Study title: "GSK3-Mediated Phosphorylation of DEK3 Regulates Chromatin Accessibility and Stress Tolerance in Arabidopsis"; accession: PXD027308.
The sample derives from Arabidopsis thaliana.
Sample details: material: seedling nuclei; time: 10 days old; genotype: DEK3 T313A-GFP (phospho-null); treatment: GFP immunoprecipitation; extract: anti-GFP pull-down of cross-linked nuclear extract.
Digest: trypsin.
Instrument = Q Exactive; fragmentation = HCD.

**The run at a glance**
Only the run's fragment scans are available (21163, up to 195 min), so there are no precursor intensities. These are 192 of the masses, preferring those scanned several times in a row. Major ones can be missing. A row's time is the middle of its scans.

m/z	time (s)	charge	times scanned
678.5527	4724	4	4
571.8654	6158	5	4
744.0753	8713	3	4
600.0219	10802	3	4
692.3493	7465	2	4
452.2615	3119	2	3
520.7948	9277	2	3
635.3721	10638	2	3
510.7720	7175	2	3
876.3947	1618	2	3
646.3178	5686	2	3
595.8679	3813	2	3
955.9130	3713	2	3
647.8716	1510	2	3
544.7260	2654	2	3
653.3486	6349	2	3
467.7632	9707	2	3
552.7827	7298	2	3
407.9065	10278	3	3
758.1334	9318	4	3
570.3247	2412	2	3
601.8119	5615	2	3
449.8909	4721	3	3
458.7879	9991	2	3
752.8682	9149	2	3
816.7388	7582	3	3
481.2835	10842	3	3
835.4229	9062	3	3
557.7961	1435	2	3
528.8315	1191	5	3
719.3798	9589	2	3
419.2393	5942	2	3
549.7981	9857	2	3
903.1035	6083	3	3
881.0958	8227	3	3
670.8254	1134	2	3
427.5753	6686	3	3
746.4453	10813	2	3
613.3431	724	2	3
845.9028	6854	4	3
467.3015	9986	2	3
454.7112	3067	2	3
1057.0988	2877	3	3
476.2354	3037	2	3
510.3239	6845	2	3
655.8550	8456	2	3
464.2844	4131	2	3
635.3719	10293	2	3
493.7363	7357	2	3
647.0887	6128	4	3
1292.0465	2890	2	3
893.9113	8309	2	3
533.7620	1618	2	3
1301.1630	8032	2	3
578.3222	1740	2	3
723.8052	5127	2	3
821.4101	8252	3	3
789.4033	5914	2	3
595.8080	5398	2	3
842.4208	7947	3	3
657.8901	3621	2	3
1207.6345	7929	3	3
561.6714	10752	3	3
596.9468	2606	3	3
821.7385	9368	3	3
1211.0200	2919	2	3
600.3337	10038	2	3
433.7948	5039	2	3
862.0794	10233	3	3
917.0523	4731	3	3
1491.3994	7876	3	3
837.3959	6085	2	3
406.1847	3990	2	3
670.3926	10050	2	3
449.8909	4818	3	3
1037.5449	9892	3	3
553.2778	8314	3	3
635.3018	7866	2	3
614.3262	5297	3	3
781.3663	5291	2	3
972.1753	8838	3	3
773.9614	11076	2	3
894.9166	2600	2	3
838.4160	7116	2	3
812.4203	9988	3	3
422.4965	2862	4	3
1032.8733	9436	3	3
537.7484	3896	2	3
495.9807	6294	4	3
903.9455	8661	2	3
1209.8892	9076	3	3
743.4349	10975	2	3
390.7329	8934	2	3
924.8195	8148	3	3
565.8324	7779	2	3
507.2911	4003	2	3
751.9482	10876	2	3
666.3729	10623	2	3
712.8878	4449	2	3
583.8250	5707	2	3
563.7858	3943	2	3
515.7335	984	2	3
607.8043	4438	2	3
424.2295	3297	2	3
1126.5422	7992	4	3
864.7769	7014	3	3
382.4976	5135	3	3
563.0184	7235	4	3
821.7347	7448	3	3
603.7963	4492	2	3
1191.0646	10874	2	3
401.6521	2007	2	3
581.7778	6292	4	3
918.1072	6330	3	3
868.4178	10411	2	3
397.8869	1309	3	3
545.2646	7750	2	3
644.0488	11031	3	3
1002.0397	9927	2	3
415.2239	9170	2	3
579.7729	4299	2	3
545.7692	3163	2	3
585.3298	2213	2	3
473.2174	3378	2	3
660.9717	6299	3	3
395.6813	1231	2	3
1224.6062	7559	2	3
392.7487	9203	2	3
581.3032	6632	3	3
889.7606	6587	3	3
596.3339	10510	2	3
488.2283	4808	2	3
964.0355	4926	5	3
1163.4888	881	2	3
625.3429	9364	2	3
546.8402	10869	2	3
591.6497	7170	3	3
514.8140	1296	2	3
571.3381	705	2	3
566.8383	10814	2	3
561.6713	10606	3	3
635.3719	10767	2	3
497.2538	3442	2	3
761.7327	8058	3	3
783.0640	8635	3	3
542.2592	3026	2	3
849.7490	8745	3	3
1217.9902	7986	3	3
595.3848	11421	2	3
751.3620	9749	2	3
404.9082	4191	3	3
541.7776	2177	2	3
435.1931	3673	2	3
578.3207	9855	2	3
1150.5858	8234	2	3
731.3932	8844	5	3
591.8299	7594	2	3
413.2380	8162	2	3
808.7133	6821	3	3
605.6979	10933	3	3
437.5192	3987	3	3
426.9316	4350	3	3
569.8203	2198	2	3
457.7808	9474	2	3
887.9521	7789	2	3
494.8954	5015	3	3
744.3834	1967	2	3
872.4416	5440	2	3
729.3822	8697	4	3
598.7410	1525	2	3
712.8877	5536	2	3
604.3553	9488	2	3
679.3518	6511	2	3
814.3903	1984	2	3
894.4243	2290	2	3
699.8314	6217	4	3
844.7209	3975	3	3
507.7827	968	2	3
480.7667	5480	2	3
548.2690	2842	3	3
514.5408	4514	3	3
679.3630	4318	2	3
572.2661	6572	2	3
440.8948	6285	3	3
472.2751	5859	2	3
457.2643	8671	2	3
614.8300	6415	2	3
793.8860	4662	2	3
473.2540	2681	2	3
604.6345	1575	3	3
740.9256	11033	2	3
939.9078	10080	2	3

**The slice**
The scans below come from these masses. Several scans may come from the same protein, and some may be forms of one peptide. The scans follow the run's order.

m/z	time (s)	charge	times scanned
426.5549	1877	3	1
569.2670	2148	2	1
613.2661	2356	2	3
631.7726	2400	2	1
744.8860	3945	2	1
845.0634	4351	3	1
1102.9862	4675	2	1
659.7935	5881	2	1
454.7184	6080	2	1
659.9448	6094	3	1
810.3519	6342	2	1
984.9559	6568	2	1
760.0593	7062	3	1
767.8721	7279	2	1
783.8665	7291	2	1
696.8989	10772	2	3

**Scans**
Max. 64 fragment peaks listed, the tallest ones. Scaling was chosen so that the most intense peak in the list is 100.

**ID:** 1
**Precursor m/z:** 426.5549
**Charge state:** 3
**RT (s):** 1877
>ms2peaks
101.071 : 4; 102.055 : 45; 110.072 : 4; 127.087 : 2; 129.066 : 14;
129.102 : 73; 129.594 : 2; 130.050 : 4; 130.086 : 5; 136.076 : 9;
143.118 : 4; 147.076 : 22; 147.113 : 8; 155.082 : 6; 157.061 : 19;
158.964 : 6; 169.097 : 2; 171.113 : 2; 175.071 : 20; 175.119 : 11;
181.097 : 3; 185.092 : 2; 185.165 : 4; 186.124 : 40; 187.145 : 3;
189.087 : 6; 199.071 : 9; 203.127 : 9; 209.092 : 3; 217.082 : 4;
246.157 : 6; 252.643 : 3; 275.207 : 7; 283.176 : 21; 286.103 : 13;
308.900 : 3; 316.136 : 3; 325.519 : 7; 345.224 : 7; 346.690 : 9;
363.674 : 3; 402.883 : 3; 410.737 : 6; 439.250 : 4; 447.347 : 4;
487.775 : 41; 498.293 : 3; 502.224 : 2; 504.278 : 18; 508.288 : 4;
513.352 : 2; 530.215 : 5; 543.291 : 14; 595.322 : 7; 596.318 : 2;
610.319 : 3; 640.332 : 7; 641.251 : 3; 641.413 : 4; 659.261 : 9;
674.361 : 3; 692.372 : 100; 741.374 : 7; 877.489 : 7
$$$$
Candidate peptides:
* SSEPGKPSYVAR - 0.99
Protein: Chromatin remodeling protein SHL (SHL, Q9FEN9)
Peaks accounted for:
102.055 imm(E)
127.087 internal-PG-CO
136.076 imm(Y)
143.118 internal-VA-CO
147.076 a2
155.082 internal-PG
157.061 b2-H2O
171.113 internal-VA
175.071 b2
175.119 y1
185.092 internal-PS
186.124 internal-GK
189.087 internal-SE-CO
199.071 internal-SE-H2O
217.082 internal-SE
246.157 y2
283.176 internal-PGK
286.103 b3-H2O
325.519 y9^3
345.224 y3
346.690 y6^2
410.737 y7^2
439.250 y8^2
487.775 y9^2
508.288 y4
543.291 y10-H2O^2
595.322 y5
674.361 y6-H2O
692.372 y6
877.489 y8

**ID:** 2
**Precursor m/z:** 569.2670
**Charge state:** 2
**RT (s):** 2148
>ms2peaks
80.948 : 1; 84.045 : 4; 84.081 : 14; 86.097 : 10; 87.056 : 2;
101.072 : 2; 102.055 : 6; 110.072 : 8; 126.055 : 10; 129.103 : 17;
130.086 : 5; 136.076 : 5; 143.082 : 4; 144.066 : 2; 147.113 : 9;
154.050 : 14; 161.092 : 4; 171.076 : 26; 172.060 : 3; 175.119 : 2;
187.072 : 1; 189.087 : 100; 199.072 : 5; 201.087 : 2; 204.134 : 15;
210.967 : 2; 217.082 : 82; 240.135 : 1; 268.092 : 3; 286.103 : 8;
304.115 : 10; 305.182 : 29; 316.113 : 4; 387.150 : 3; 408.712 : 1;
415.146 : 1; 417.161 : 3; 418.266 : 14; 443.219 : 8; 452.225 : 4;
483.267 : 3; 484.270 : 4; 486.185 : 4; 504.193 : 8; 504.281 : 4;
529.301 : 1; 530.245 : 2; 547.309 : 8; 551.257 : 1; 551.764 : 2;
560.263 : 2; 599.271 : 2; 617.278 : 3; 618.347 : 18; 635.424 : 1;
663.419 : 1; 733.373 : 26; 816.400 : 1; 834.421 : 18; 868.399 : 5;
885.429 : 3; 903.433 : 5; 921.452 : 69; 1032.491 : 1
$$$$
Candidate peptides:
* SESTDAEITGK - 0.99
Protein: Sister chromatid cohesion protein PDS5 homolog D (PDS5D, A8MRD9)
Peaks accounted for:
84.045 imm(E-H2O)
84.081 imm(K-NH3)
86.097 imm(L/I)
102.055 imm(E)
129.103 y1-H2O
130.086 y1-NH3
147.113 y1
187.072 internal-DA
189.087 a2
199.072 b2-H2O
201.087 internal-AE
204.134 y2
217.082 b2
286.103 b3-H2O
304.115 b3
305.182 y3
316.113 internal-DAE
387.150 b4-H2O
408.712 y8-H2O^2
417.161 internal-TDAE
418.266 y4
452.225 y9-H2O^2
529.301 y5-H2O
547.309 y5
560.263 parent-H2O^2
618.347 y6
733.373 y7
834.421 y8
921.452 y9
1032.491 y10-H2O

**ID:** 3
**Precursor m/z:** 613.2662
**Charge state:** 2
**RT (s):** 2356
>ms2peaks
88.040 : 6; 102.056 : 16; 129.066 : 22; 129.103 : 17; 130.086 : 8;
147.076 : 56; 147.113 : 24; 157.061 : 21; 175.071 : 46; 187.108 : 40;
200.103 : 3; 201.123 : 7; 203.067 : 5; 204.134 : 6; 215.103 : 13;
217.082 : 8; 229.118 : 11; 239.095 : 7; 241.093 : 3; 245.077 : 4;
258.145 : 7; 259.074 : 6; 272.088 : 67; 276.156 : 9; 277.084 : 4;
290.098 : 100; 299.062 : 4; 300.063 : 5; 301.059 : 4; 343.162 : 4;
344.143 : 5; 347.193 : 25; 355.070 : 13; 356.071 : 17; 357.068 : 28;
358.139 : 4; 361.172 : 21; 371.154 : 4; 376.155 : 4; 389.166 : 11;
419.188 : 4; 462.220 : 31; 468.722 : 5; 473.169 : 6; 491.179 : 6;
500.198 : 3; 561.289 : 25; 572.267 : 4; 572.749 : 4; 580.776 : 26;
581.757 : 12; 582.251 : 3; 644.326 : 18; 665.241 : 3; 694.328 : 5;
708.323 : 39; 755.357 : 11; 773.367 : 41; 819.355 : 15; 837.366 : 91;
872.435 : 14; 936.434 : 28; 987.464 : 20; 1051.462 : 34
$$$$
Candidate peptides:
* SSDVEM(ox)VDAEK - 0.99
Protein: Nucleolin 1 (NUCL1, Q9FVQ1)
Peaks accounted for:
88.040 imm(D)
102.056 imm(E)
129.103 y1-H2O
130.086 y1-NH3
147.076 a2
147.113 y1
157.061 b2-H2O
175.071 b2
187.108 internal-DV-CO
201.123 internal-VE-CO
203.067 internal-SD
215.103 internal-DV
229.118 internal-VE
258.145 y2-H2O
259.074 internal-EM(ox)-H2O
272.088 b3-H2O
276.156 y2
277.084 internal-EM(ox)
290.098 b3
344.143 internal-DVE
347.193 y3
361.172 a4
371.154 b4-H2O
376.155 internal-VEM(ox)
389.166 b4
419.188 y7^2
462.220 y4
468.722 y8^2
491.179 internal-DVEM(ox)
500.198 b5-H2O
561.289 y5
644.326 y6-CH4SO
665.241 b6
708.323 y6
773.367 y7-CH4SO
819.355 y7-H2O
837.366 y7
872.435 y8-CH4SO
936.434 y8
987.464 y9-CH4SO
1051.462 y9

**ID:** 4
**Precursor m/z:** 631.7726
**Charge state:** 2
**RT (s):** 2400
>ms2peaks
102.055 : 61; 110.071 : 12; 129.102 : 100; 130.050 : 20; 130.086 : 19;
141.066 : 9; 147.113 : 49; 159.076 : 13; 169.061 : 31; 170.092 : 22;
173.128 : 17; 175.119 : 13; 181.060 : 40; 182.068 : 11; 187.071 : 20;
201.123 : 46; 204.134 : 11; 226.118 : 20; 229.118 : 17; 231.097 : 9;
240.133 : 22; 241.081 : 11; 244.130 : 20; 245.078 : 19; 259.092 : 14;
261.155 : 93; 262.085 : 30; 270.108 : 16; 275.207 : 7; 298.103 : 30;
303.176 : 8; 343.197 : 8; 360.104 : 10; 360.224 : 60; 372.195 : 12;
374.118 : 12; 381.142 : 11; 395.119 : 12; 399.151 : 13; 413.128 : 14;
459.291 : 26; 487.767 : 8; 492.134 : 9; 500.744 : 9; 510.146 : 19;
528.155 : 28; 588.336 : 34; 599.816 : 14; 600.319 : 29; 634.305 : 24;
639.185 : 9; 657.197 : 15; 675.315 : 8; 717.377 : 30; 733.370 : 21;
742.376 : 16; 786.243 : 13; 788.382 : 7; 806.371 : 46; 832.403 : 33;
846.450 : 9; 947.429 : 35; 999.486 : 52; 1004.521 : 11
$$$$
Candidate peptides:
* EGEDDEEVVNK - 0.99
Protein: Sister chromatid cohesion protein PDS5 homolog A (PDS5A, B6EUB3)
Peaks accounted for:
102.055 a1
129.102 y1-H2O
130.086 y1-NH3
147.113 y1
159.076 a2
169.061 b2-H2O
187.071 b2
201.123 internal-EV-CO
229.118 internal-EV
231.097 internal-EE-CO
241.081 internal-EE-H2O
244.130 y2-NH3
245.078 internal-ED
259.092 internal-EE
261.155 y2
298.103 b3-H2O
343.197 y3-NH3
360.104 internal-EDD
360.224 y3
374.118 internal-DEE
413.128 b4-H2O
459.291 y4
528.155 b5-H2O
588.336 y5
657.197 b6-H2O
717.377 y6
786.243 b7-H2O
832.403 y7
947.429 y8

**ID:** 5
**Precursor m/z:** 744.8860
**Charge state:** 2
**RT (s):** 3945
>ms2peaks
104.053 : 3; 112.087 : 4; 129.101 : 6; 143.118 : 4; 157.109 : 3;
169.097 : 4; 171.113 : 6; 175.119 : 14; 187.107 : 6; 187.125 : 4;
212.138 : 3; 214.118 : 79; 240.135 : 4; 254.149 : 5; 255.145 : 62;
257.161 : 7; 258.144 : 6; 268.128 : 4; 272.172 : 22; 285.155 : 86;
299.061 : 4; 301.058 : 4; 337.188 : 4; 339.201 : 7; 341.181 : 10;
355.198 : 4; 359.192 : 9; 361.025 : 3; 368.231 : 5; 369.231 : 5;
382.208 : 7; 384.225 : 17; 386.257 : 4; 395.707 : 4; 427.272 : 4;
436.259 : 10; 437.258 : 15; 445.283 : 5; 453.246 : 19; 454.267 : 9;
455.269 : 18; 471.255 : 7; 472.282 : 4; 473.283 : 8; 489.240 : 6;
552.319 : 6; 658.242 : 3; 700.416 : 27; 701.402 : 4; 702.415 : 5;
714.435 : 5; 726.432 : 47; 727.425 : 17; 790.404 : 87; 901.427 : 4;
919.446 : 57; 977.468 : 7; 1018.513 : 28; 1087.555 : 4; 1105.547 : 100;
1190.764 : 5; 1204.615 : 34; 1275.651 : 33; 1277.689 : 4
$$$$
Candidate peptides:
* NVAVSVEPTSSSGVR - 0.99
Protein: Sister chromatid cohesion protein PDS5 homolog D (PDS5D, A8MRD9)
Peaks accounted for:
112.087 imm(R-NH3)
143.118 internal-VA-CO
157.109 y1-H2O
169.097 internal-VS-H2O
171.113 internal-VA
175.119 y1
187.107 internal-VS
214.118 b2
240.135 internal-AVS-H2O
257.161 a3
258.144 internal-AVS
268.128 b3-NH3
285.155 b3
384.225 b4
395.707 y8^2
453.246 b5-H2O
471.255 b5
552.319 b6-H2O
790.404 y8
919.446 y9
1018.513 y10
1105.547 y11
1204.615 y12
1275.651 y13

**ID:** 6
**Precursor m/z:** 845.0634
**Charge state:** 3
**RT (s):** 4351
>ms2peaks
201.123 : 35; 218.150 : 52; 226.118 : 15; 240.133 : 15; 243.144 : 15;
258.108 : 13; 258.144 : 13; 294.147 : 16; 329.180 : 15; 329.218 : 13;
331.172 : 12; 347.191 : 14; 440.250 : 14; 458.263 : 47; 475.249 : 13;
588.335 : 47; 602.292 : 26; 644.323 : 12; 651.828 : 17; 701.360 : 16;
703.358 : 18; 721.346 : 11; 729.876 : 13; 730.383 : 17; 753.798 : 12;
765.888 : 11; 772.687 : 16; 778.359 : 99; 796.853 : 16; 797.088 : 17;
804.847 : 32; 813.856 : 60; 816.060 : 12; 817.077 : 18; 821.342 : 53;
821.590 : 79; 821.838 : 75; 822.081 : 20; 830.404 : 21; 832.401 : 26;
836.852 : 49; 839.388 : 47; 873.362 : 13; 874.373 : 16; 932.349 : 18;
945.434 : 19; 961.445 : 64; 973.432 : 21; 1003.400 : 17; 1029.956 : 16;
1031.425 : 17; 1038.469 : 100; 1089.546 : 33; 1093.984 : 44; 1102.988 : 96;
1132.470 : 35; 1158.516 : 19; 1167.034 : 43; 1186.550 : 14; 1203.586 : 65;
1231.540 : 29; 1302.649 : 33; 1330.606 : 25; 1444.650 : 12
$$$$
Candidate peptides:
* SLKEGEDDEEVVNKEEDLQEAK - 0.99
Protein: Sister chromatid cohesion protein PDS5 homolog A (PDS5A, B6EUB3)
Peaks accounted for:
201.123 b2
218.150 y2
243.144 internal-NK
258.108 internal-QE
258.144 b5^2
329.180 y3-H2O
329.218 b3
347.191 y3
440.250 b4-H2O
458.263 b4
475.249 y4
588.335 y5
602.292 y10^2
644.323 b6
651.828 y11^2
701.360 y12^2
703.358 y6
765.888 y13^2
778.359 b14-NH3^2
830.404 y14^2
832.401 y7
839.388 parent-NH3^3
874.373 b8
945.434 y16^2
961.445 y8
973.432 b17^2
1029.956 b18^2
1038.469 y18^2
1089.546 y9
1093.984 b19^2
1102.988 y19^2
1132.470 b10
1158.516 b20^2
1167.034 y20^2
1186.550 y10-NH3
1203.586 y10
1231.540 b11
1302.649 y11
1330.606 b12
1444.650 b13

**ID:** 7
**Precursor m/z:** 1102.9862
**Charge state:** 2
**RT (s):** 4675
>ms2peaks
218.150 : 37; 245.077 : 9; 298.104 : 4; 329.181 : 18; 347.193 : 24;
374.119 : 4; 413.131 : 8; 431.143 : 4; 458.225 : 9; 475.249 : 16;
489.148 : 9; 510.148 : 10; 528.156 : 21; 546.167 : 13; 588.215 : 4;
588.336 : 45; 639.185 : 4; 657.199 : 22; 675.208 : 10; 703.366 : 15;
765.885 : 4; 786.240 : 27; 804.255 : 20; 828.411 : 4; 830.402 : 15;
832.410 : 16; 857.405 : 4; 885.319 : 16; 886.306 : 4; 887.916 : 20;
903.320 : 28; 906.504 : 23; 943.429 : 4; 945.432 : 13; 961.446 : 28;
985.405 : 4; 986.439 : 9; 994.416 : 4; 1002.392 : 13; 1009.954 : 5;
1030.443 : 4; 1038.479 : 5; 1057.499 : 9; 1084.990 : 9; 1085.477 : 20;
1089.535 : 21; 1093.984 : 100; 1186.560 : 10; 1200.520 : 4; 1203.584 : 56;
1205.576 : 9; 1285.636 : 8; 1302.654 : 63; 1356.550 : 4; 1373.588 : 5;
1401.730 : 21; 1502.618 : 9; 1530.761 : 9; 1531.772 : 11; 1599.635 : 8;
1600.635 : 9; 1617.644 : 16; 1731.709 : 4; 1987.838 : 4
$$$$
Against scan 6, this peptide measures about 328.21 Da lighter. Recurring here: scan 6's y8, y9, y10, y11, y13^2, y14^2, y16^2 and y18^2. Moved by the same mass, divided by the ion's charge: scan 6's b8 to 546.167 (b5 here), b10 to 804.255 (b7 here), b11 to 903.320 (b8 here), b12 to 1002.392 (b9 here), b20^2 to 994.416 (b17^2 here).
Candidate peptides:
* EGEDDEEVVNKEEDLQEAK - 0.99
Protein: Sister chromatid cohesion protein PDS5 homolog A (PDS5A, B6EUB3)
Peaks accounted for:
218.150 y2
245.077 internal-ED
298.104 b3-H2O
329.181 y3-H2O
347.193 y3
374.119 internal-DEE
413.131 b4-H2O
431.143 b4
458.225 y4-NH3
475.249 y4
489.148 internal-EDDE
528.156 b5-H2O
546.167 b5
588.336 y5
657.199 b6-H2O
675.208 b6
703.366 y6
765.885 y13^2
786.240 b7-H2O
804.255 b7
830.402 y14^2
832.410 y7
885.319 b8-H2O
887.916 y15^2
903.320 b8
943.429 y8-H2O
945.432 y16^2
961.446 y8
985.405 b17-H2O^2
994.416 b17^2
1002.392 b9
1009.954 y17^2
1038.479 y18^2
1089.535 y9
1093.984 parent-H2O^2
1186.560 y10-NH3
1203.584 y10
1285.636 y11-NH3
1302.654 y11
1356.550 b12-NH3
1373.588 b12
1401.730 y12
1502.618 b13
1530.761 y13
1531.772 y13+i
1599.635 b14-H2O
1600.635 b14-NH3
1617.644 b14
1987.838 b17

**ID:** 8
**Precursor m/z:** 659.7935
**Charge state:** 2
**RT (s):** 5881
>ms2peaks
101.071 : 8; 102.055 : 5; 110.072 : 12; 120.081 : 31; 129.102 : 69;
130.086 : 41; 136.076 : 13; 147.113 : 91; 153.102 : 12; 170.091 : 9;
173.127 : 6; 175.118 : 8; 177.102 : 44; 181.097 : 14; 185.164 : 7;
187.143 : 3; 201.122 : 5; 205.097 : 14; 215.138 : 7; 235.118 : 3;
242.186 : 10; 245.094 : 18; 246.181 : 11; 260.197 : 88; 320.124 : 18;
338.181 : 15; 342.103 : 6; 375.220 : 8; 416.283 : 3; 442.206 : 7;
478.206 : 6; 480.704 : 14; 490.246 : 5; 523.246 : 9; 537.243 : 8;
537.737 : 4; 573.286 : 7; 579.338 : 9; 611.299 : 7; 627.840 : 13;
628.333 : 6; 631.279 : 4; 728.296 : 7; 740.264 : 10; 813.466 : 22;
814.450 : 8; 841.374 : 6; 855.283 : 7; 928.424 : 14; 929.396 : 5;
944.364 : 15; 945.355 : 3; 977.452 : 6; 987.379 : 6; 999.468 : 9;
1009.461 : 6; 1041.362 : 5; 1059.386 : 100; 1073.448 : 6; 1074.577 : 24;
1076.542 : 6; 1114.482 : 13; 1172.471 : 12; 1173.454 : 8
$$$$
Candidate peptides:
* GFDASLSEDDIK, carrying a sodium ion in place of a proton (+21.982 Da) at an undetermined site - 0.90
Protein: Nucleolin 1 (NUCL1, Q9FVQ1)
Peaks accounted for:
120.081 imm(F)
129.102 y1-H2O
130.086 y1-NH3
147.113 y1
173.127 internal-SL-CO
177.102 a2
201.122 internal-SL
205.097 b2
242.186 y2-H2O
260.197 y2
320.124 b3
375.220 y3
490.246 y4
631.279 y11^2
728.296 y6
928.424 y8
944.364 b9
999.468 y9
1041.362 b10-H2O
1059.386 b10
1114.482 y10
1172.471 b11

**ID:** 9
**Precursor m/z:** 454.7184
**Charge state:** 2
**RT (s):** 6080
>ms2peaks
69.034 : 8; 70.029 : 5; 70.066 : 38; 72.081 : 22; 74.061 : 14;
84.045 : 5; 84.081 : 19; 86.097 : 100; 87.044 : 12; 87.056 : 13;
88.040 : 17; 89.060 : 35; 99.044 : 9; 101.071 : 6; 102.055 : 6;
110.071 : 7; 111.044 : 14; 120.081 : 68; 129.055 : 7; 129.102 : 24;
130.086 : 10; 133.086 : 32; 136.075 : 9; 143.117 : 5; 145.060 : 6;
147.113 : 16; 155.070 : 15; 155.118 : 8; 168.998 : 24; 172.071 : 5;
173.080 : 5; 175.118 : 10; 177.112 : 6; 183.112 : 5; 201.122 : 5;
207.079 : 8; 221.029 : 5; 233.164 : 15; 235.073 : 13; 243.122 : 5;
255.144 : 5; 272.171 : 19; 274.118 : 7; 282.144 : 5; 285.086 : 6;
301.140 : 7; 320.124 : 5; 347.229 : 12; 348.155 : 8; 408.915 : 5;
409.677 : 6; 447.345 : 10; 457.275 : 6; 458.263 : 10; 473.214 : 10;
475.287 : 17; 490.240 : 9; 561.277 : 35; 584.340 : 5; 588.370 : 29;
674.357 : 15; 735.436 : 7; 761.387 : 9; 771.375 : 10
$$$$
Candidate peptides:
* M(ox)SIAW(diox)PR - 0.90
Protein: Beta-glucosidase 23 (BGLU23, Q9SR37)
Peaks accounted for:
70.066 imm(P)
86.097 imm(L/I)
175.118 y1
207.079 a2
235.073 b2
255.144 y2-NH3
272.171 y2
348.155 b3
473.214 y3-NH3
490.240 y3
561.277 y4
674.357 y5
761.387 y6

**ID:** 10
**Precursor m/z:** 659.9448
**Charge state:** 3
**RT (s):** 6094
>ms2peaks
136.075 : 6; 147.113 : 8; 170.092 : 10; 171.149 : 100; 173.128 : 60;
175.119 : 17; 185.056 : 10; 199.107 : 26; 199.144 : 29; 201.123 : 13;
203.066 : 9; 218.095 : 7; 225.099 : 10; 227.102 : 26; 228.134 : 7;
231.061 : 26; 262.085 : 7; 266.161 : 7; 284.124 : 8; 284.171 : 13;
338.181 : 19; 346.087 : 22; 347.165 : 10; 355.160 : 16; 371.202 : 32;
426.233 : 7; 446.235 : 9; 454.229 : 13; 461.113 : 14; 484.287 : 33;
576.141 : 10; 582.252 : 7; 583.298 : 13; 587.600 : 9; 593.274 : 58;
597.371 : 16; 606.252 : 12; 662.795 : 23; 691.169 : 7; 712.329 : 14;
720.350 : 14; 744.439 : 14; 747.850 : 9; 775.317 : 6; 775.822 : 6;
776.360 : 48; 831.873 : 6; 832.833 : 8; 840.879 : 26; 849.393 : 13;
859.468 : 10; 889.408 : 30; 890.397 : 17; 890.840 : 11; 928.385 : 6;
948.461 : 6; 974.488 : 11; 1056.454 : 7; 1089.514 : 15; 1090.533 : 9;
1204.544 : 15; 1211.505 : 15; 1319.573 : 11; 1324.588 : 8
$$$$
Candidate peptides:
* VVDDDDDDDDDFILSHK - 0.99
Protein: hypothetical protein (AT9943_LOCUS18904, A0A7G2FCX3)
Peaks accounted for:
147.113 y1
171.149 a2
199.144 b2
266.161 y2-H2O
284.171 y2
338.181 internal-LSH
346.087 internal-DDD
371.202 y3
461.113 internal-DDDD
484.287 y4
597.371 y5
744.439 y6
775.317 y13^2
775.822 y13^2+i
832.833 y14^2
859.468 y7
974.488 y8
1089.514 y9
1204.544 y10
1319.573 y11

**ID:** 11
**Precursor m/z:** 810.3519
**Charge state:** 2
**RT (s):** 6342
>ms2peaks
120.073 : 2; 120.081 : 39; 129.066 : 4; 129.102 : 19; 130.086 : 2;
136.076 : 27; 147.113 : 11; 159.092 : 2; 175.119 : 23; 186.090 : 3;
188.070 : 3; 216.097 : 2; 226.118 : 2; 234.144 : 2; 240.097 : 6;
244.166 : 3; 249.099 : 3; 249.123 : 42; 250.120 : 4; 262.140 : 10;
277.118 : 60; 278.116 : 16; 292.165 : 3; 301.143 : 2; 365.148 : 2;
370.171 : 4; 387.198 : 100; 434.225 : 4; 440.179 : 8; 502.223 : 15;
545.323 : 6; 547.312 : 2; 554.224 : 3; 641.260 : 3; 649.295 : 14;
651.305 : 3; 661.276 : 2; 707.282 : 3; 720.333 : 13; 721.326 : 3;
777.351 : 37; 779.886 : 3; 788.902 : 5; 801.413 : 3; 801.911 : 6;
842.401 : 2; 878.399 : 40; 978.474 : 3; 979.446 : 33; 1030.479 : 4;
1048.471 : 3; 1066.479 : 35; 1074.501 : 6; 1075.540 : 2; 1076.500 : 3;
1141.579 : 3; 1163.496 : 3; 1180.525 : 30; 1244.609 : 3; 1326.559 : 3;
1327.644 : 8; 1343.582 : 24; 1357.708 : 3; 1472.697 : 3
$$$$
Candidate peptides:
* FEYNSTTGAFDPDR - 0.99
Protein: Chromatin remodeling protein SHL (SHL, Q9FEN9)
Peaks accounted for:
120.081 imm(F)
129.066 internal-GA
136.076 imm(Y)
175.119 y1
249.123 a2
250.120 internal-YN-CO
277.118 b2
278.116 internal-YN
365.148 internal-YNS
370.171 y3-NH3
387.198 y3
440.179 b3
502.223 y4
554.224 b4
641.260 b5
649.295 y5
720.333 y6
777.351 y7
878.399 y8
979.446 y9
1048.471 y10-H2O
1066.479 y10
1163.496 y11-NH3
1180.525 y11
1326.559 y12-NH3
1343.582 y12

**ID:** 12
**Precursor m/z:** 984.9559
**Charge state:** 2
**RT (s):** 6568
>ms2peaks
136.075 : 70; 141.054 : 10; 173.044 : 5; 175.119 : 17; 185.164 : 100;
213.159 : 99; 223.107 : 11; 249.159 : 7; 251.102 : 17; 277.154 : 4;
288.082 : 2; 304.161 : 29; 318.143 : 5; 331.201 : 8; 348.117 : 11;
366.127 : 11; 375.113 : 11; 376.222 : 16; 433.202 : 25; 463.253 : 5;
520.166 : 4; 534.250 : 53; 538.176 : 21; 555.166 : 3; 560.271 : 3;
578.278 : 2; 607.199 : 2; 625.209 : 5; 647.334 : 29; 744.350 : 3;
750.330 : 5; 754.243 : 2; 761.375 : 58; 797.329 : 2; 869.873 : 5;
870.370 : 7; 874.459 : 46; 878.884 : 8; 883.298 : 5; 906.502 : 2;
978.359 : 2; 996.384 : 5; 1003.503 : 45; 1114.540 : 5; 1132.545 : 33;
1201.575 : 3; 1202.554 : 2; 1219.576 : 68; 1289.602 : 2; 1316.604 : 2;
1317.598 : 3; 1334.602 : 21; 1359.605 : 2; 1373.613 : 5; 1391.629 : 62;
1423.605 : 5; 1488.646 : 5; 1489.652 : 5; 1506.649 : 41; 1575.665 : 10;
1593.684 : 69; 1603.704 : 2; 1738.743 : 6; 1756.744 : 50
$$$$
Candidate peptides:
* VIYSDGDSEELNLTEER - 0.99
Protein: Sister chromatid cohesion protein PDS5 homolog D (PDS5D, A8MRD9)
Peaks accounted for:
136.075 imm(Y)
175.119 y1
185.164 a2
213.159 b2
223.107 internal-YS-CO
249.159 internal-IY-CO
251.102 internal-YS
277.154 internal-IY
288.082 internal-DGD
304.161 y2
348.117 internal-YSD-H2O
366.127 internal-YSD
375.113 internal-SDGD
376.222 b3
433.202 y3
463.253 b4
534.250 y4
560.271 b5-H2O
578.278 b5
647.334 y5
744.350 y6-NH3
750.330 b7
761.375 y6
869.873 y15-H2O^2
870.370 y15-NH3^2
874.459 y7
878.884 y15^2
1003.503 y8
1114.540 y9-H2O
1132.545 y9
1201.575 y10-H2O
1202.554 y10-NH3
1219.576 y10
1316.604 y11-H2O
1317.598 y11-H2O+i
1334.602 y11
1373.613 y12-H2O
1391.629 y12
1488.646 y13-H2O
1489.652 y13-H2O+i
1506.649 y13
1575.665 y14-H2O
1593.684 y14
1738.743 y15-H2O
1756.744 y15

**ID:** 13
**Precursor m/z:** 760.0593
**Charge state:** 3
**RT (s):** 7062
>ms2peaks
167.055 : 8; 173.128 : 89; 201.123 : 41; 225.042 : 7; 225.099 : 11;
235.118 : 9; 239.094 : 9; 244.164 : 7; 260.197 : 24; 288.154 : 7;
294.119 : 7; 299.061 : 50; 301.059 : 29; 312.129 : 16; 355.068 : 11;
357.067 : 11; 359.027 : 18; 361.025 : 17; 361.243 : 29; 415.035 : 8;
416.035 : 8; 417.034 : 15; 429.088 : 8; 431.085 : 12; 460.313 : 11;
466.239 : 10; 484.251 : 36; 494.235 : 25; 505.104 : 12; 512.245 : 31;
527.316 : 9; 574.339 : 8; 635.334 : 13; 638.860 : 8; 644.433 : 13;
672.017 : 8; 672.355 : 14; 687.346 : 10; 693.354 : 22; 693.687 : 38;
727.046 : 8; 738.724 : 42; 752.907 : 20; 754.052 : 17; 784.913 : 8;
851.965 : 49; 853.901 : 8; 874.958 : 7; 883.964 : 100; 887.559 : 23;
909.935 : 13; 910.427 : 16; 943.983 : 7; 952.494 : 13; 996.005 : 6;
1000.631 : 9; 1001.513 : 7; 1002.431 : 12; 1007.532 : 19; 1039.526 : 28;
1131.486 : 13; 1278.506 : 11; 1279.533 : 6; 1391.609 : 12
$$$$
Candidate peptides:
* TVSSHPTYEEM(ox)IKDAIVTLK - 0.99
Protein: Histone H1.1 (At1g06760, P26568)
Peaks accounted for:
173.128 a2
201.123 b2
225.099 internal-SH
235.118 internal-HP
260.197 y2
288.154 b3
294.119 internal-SSH-H2O
312.129 internal-SSH
361.243 y3
460.313 y4
484.251 a5
494.235 b5-H2O
512.245 b5
574.339 y10^2
638.860 y11^2
644.433 y6
693.354 y18^3
693.687 y18^3+i
738.724 parent-CH4SO^3
754.052 parent-H2O^3
784.913 y13^2
851.965 y15-CH4SO^2
874.958 y15-H2O^2
883.964 y15^2
887.559 y8
909.935 b16^2
943.983 y16-NH3^2
952.494 y16^2
996.005 y17^2
1000.631 y9
1007.532 y18-CH4SO^2
1039.526 y18^2
1131.486 b10
1391.609 b12

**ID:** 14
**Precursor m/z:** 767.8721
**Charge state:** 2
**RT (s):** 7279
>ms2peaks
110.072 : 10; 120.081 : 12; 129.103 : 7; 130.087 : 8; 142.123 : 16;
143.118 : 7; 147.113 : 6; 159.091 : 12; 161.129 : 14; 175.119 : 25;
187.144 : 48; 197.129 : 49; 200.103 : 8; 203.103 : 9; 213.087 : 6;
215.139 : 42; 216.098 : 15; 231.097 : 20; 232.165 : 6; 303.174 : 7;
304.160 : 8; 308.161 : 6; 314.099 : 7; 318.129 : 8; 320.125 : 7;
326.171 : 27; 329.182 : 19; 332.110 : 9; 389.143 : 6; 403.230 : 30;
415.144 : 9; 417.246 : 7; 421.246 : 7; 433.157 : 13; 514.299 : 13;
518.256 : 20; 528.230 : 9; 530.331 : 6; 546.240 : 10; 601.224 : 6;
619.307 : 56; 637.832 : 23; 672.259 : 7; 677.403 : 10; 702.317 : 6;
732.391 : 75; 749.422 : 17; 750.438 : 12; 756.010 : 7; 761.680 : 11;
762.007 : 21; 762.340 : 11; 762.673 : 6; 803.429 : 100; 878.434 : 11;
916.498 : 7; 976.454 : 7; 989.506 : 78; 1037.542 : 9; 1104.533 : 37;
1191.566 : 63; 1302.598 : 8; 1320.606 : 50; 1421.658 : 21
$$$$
Candidate peptides:
* ITESDWALTDVER - 0.99
Protein: Sister chromatid cohesion protein PDS5 homolog A (PDS5A, B6EUB3)
Peaks accounted for:
159.091 imm(W)
175.119 y1
187.144 a2
197.129 b2-H2O
203.103 internal-TE-CO
213.087 internal-TE-H2O
215.139 b2
231.097 internal-TE
304.160 y2
314.099 internal-ESD-H2O
318.129 internal-TES
326.171 b3-H2O
332.110 internal-ESD
389.143 internal-SDW
403.230 y3
433.157 internal-TESD
518.256 y4
528.230 b5-H2O
546.240 b5
619.307 y5
732.391 y6
803.429 y7
989.506 y8
1104.533 y9
1191.566 y10
1302.598 y11-H2O
1320.606 y11
1421.658 y12

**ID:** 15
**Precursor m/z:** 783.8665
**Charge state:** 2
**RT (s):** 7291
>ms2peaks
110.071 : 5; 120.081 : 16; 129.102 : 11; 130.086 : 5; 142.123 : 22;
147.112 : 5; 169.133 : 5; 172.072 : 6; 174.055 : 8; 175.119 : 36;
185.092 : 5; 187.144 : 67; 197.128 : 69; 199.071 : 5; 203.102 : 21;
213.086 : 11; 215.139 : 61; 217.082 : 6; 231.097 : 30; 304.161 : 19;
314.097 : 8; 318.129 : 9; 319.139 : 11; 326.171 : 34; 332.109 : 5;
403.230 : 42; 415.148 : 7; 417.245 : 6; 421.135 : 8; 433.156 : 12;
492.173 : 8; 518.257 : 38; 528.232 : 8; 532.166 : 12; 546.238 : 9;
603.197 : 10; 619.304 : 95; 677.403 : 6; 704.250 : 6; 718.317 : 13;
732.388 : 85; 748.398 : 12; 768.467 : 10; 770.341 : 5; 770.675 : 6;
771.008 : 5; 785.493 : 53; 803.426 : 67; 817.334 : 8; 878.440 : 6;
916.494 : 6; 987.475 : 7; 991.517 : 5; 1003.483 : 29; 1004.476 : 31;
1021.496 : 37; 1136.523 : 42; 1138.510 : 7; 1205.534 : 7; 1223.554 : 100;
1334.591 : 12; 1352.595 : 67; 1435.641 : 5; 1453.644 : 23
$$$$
Compared with scan 14, the neutral mass is about 31.99 Da heavier. The peaks in common include that scan's b5, y1, y2, y3, y4, y5, y6 and y7. Moved by the same mass: that scan's y8 to 1021.496, y9 to 1136.523, y10 to 1223.554, y11 to 1352.595, y12 to 1453.644.
Candidate peptides:
* ITESDW(diox)ALTDVER - 0.90
Protein: Sister chromatid cohesion protein PDS5 homolog A (PDS5A, B6EUB3)
Peaks accounted for:
175.119 y1
187.144 a2
197.128 b2-H2O
199.071 internal-ES-H2O
203.102 internal-TE-CO
213.086 internal-TE-H2O
215.139 b2
217.082 internal-ES
231.097 internal-TE
304.161 y2
314.097 internal-ESD-H2O
318.129 internal-TES
326.171 b3-H2O
332.109 internal-ESD
403.230 y3
421.135 internal-SDW(diox)
433.156 internal-TESD
492.173 internal-SDW(diox)A
518.257 y4
528.232 b5-H2O
546.238 b5
619.304 y5
718.317 y12-H2O^2
732.388 y6
803.426 y7
817.334 b7-H2O
1003.483 y8-H2O
1004.476 y8-NH3
1021.496 y8
1136.523 y9
1205.534 y10-H2O
1223.554 y10
1334.591 y11-H2O
1352.595 y11
1435.641 y12-H2O
1453.644 y12

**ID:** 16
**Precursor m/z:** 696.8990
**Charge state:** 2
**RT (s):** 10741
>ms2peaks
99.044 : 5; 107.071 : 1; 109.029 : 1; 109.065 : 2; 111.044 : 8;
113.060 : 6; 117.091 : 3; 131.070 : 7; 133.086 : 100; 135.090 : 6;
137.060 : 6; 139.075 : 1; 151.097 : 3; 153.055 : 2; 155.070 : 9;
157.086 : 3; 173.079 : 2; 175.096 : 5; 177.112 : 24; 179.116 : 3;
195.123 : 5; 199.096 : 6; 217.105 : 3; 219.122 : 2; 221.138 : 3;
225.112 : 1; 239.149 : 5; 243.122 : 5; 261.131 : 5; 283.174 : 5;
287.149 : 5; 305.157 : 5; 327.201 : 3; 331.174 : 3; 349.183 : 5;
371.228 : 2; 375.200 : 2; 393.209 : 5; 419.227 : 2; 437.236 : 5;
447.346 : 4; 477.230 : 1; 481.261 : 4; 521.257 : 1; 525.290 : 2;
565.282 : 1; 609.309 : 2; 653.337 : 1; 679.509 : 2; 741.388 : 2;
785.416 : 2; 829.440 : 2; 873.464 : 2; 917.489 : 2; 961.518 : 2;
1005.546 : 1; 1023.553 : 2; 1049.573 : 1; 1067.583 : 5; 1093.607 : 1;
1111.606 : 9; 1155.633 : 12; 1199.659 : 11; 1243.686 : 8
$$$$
Candidate peptides: not identified

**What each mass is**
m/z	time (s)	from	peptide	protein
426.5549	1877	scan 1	SSEPGKPSYVAR	SHL
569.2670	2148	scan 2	SESTDAEITGK	PDS5D
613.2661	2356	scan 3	SSDVEM(ox)VDAEK	NUCL1
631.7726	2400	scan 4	EGEDDEEVVNK	PDS5A
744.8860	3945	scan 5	NVAVSVEPTSSSGVR	PDS5D
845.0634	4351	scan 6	SLKEGEDDEEVVNKEEDLQEAK	PDS5A
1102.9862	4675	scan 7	EGEDDEEVVNKEEDLQEAK	PDS5A
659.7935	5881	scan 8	GFDASLSEDDIK, carrying a sodium ion in place of a proton (+21.982 Da) at an undetermined site	NUCL1
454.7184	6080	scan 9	M(ox)SIAW(diox)PR	BGLU23
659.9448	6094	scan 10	VVDDDDDDDDDFILSHK	hypothetical protein (A0A7G2FCX3)
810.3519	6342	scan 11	FEYNSTTGAFDPDR	SHL
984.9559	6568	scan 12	VIYSDGDSEELNLTEER	PDS5D
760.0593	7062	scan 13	TVSSHPTYEEM(ox)IKDAIVTLK	At1g06760
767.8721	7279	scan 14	ITESDWALTDVER	PDS5A
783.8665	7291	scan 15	ITESDW(diox)ALTDVER	PDS5A
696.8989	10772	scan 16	unknown	-

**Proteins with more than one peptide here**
- Scans 1 and 11: 2 peptides of Chromatin remodeling protein SHL (SHL, Q9FEN9). These scans cover residues 33-44 and 124-137 of its 228 residues.
- Scans 2, 5 and 12: 3 peptides of Sister chromatid cohesion protein PDS5 homolog D (PDS5D, A8MRD9). These scans cover residues 326-336, 590-606 and 644-658 of its 826 residues.
- Scans 3 and 8: 2 peptides of Nucleolin 1 (NUCL1, Q9FVQ1). These scans cover residues 269-279 and 407-418 of its 557 residues.
- Scans 4, 6, 7, 14 and 15: 4 peptides of Sister chromatid cohesion protein PDS5 homolog A (PDS5A, B6EUB3). These scans cover residues 1313-1325 and 1524-1545 of its 1605 residues.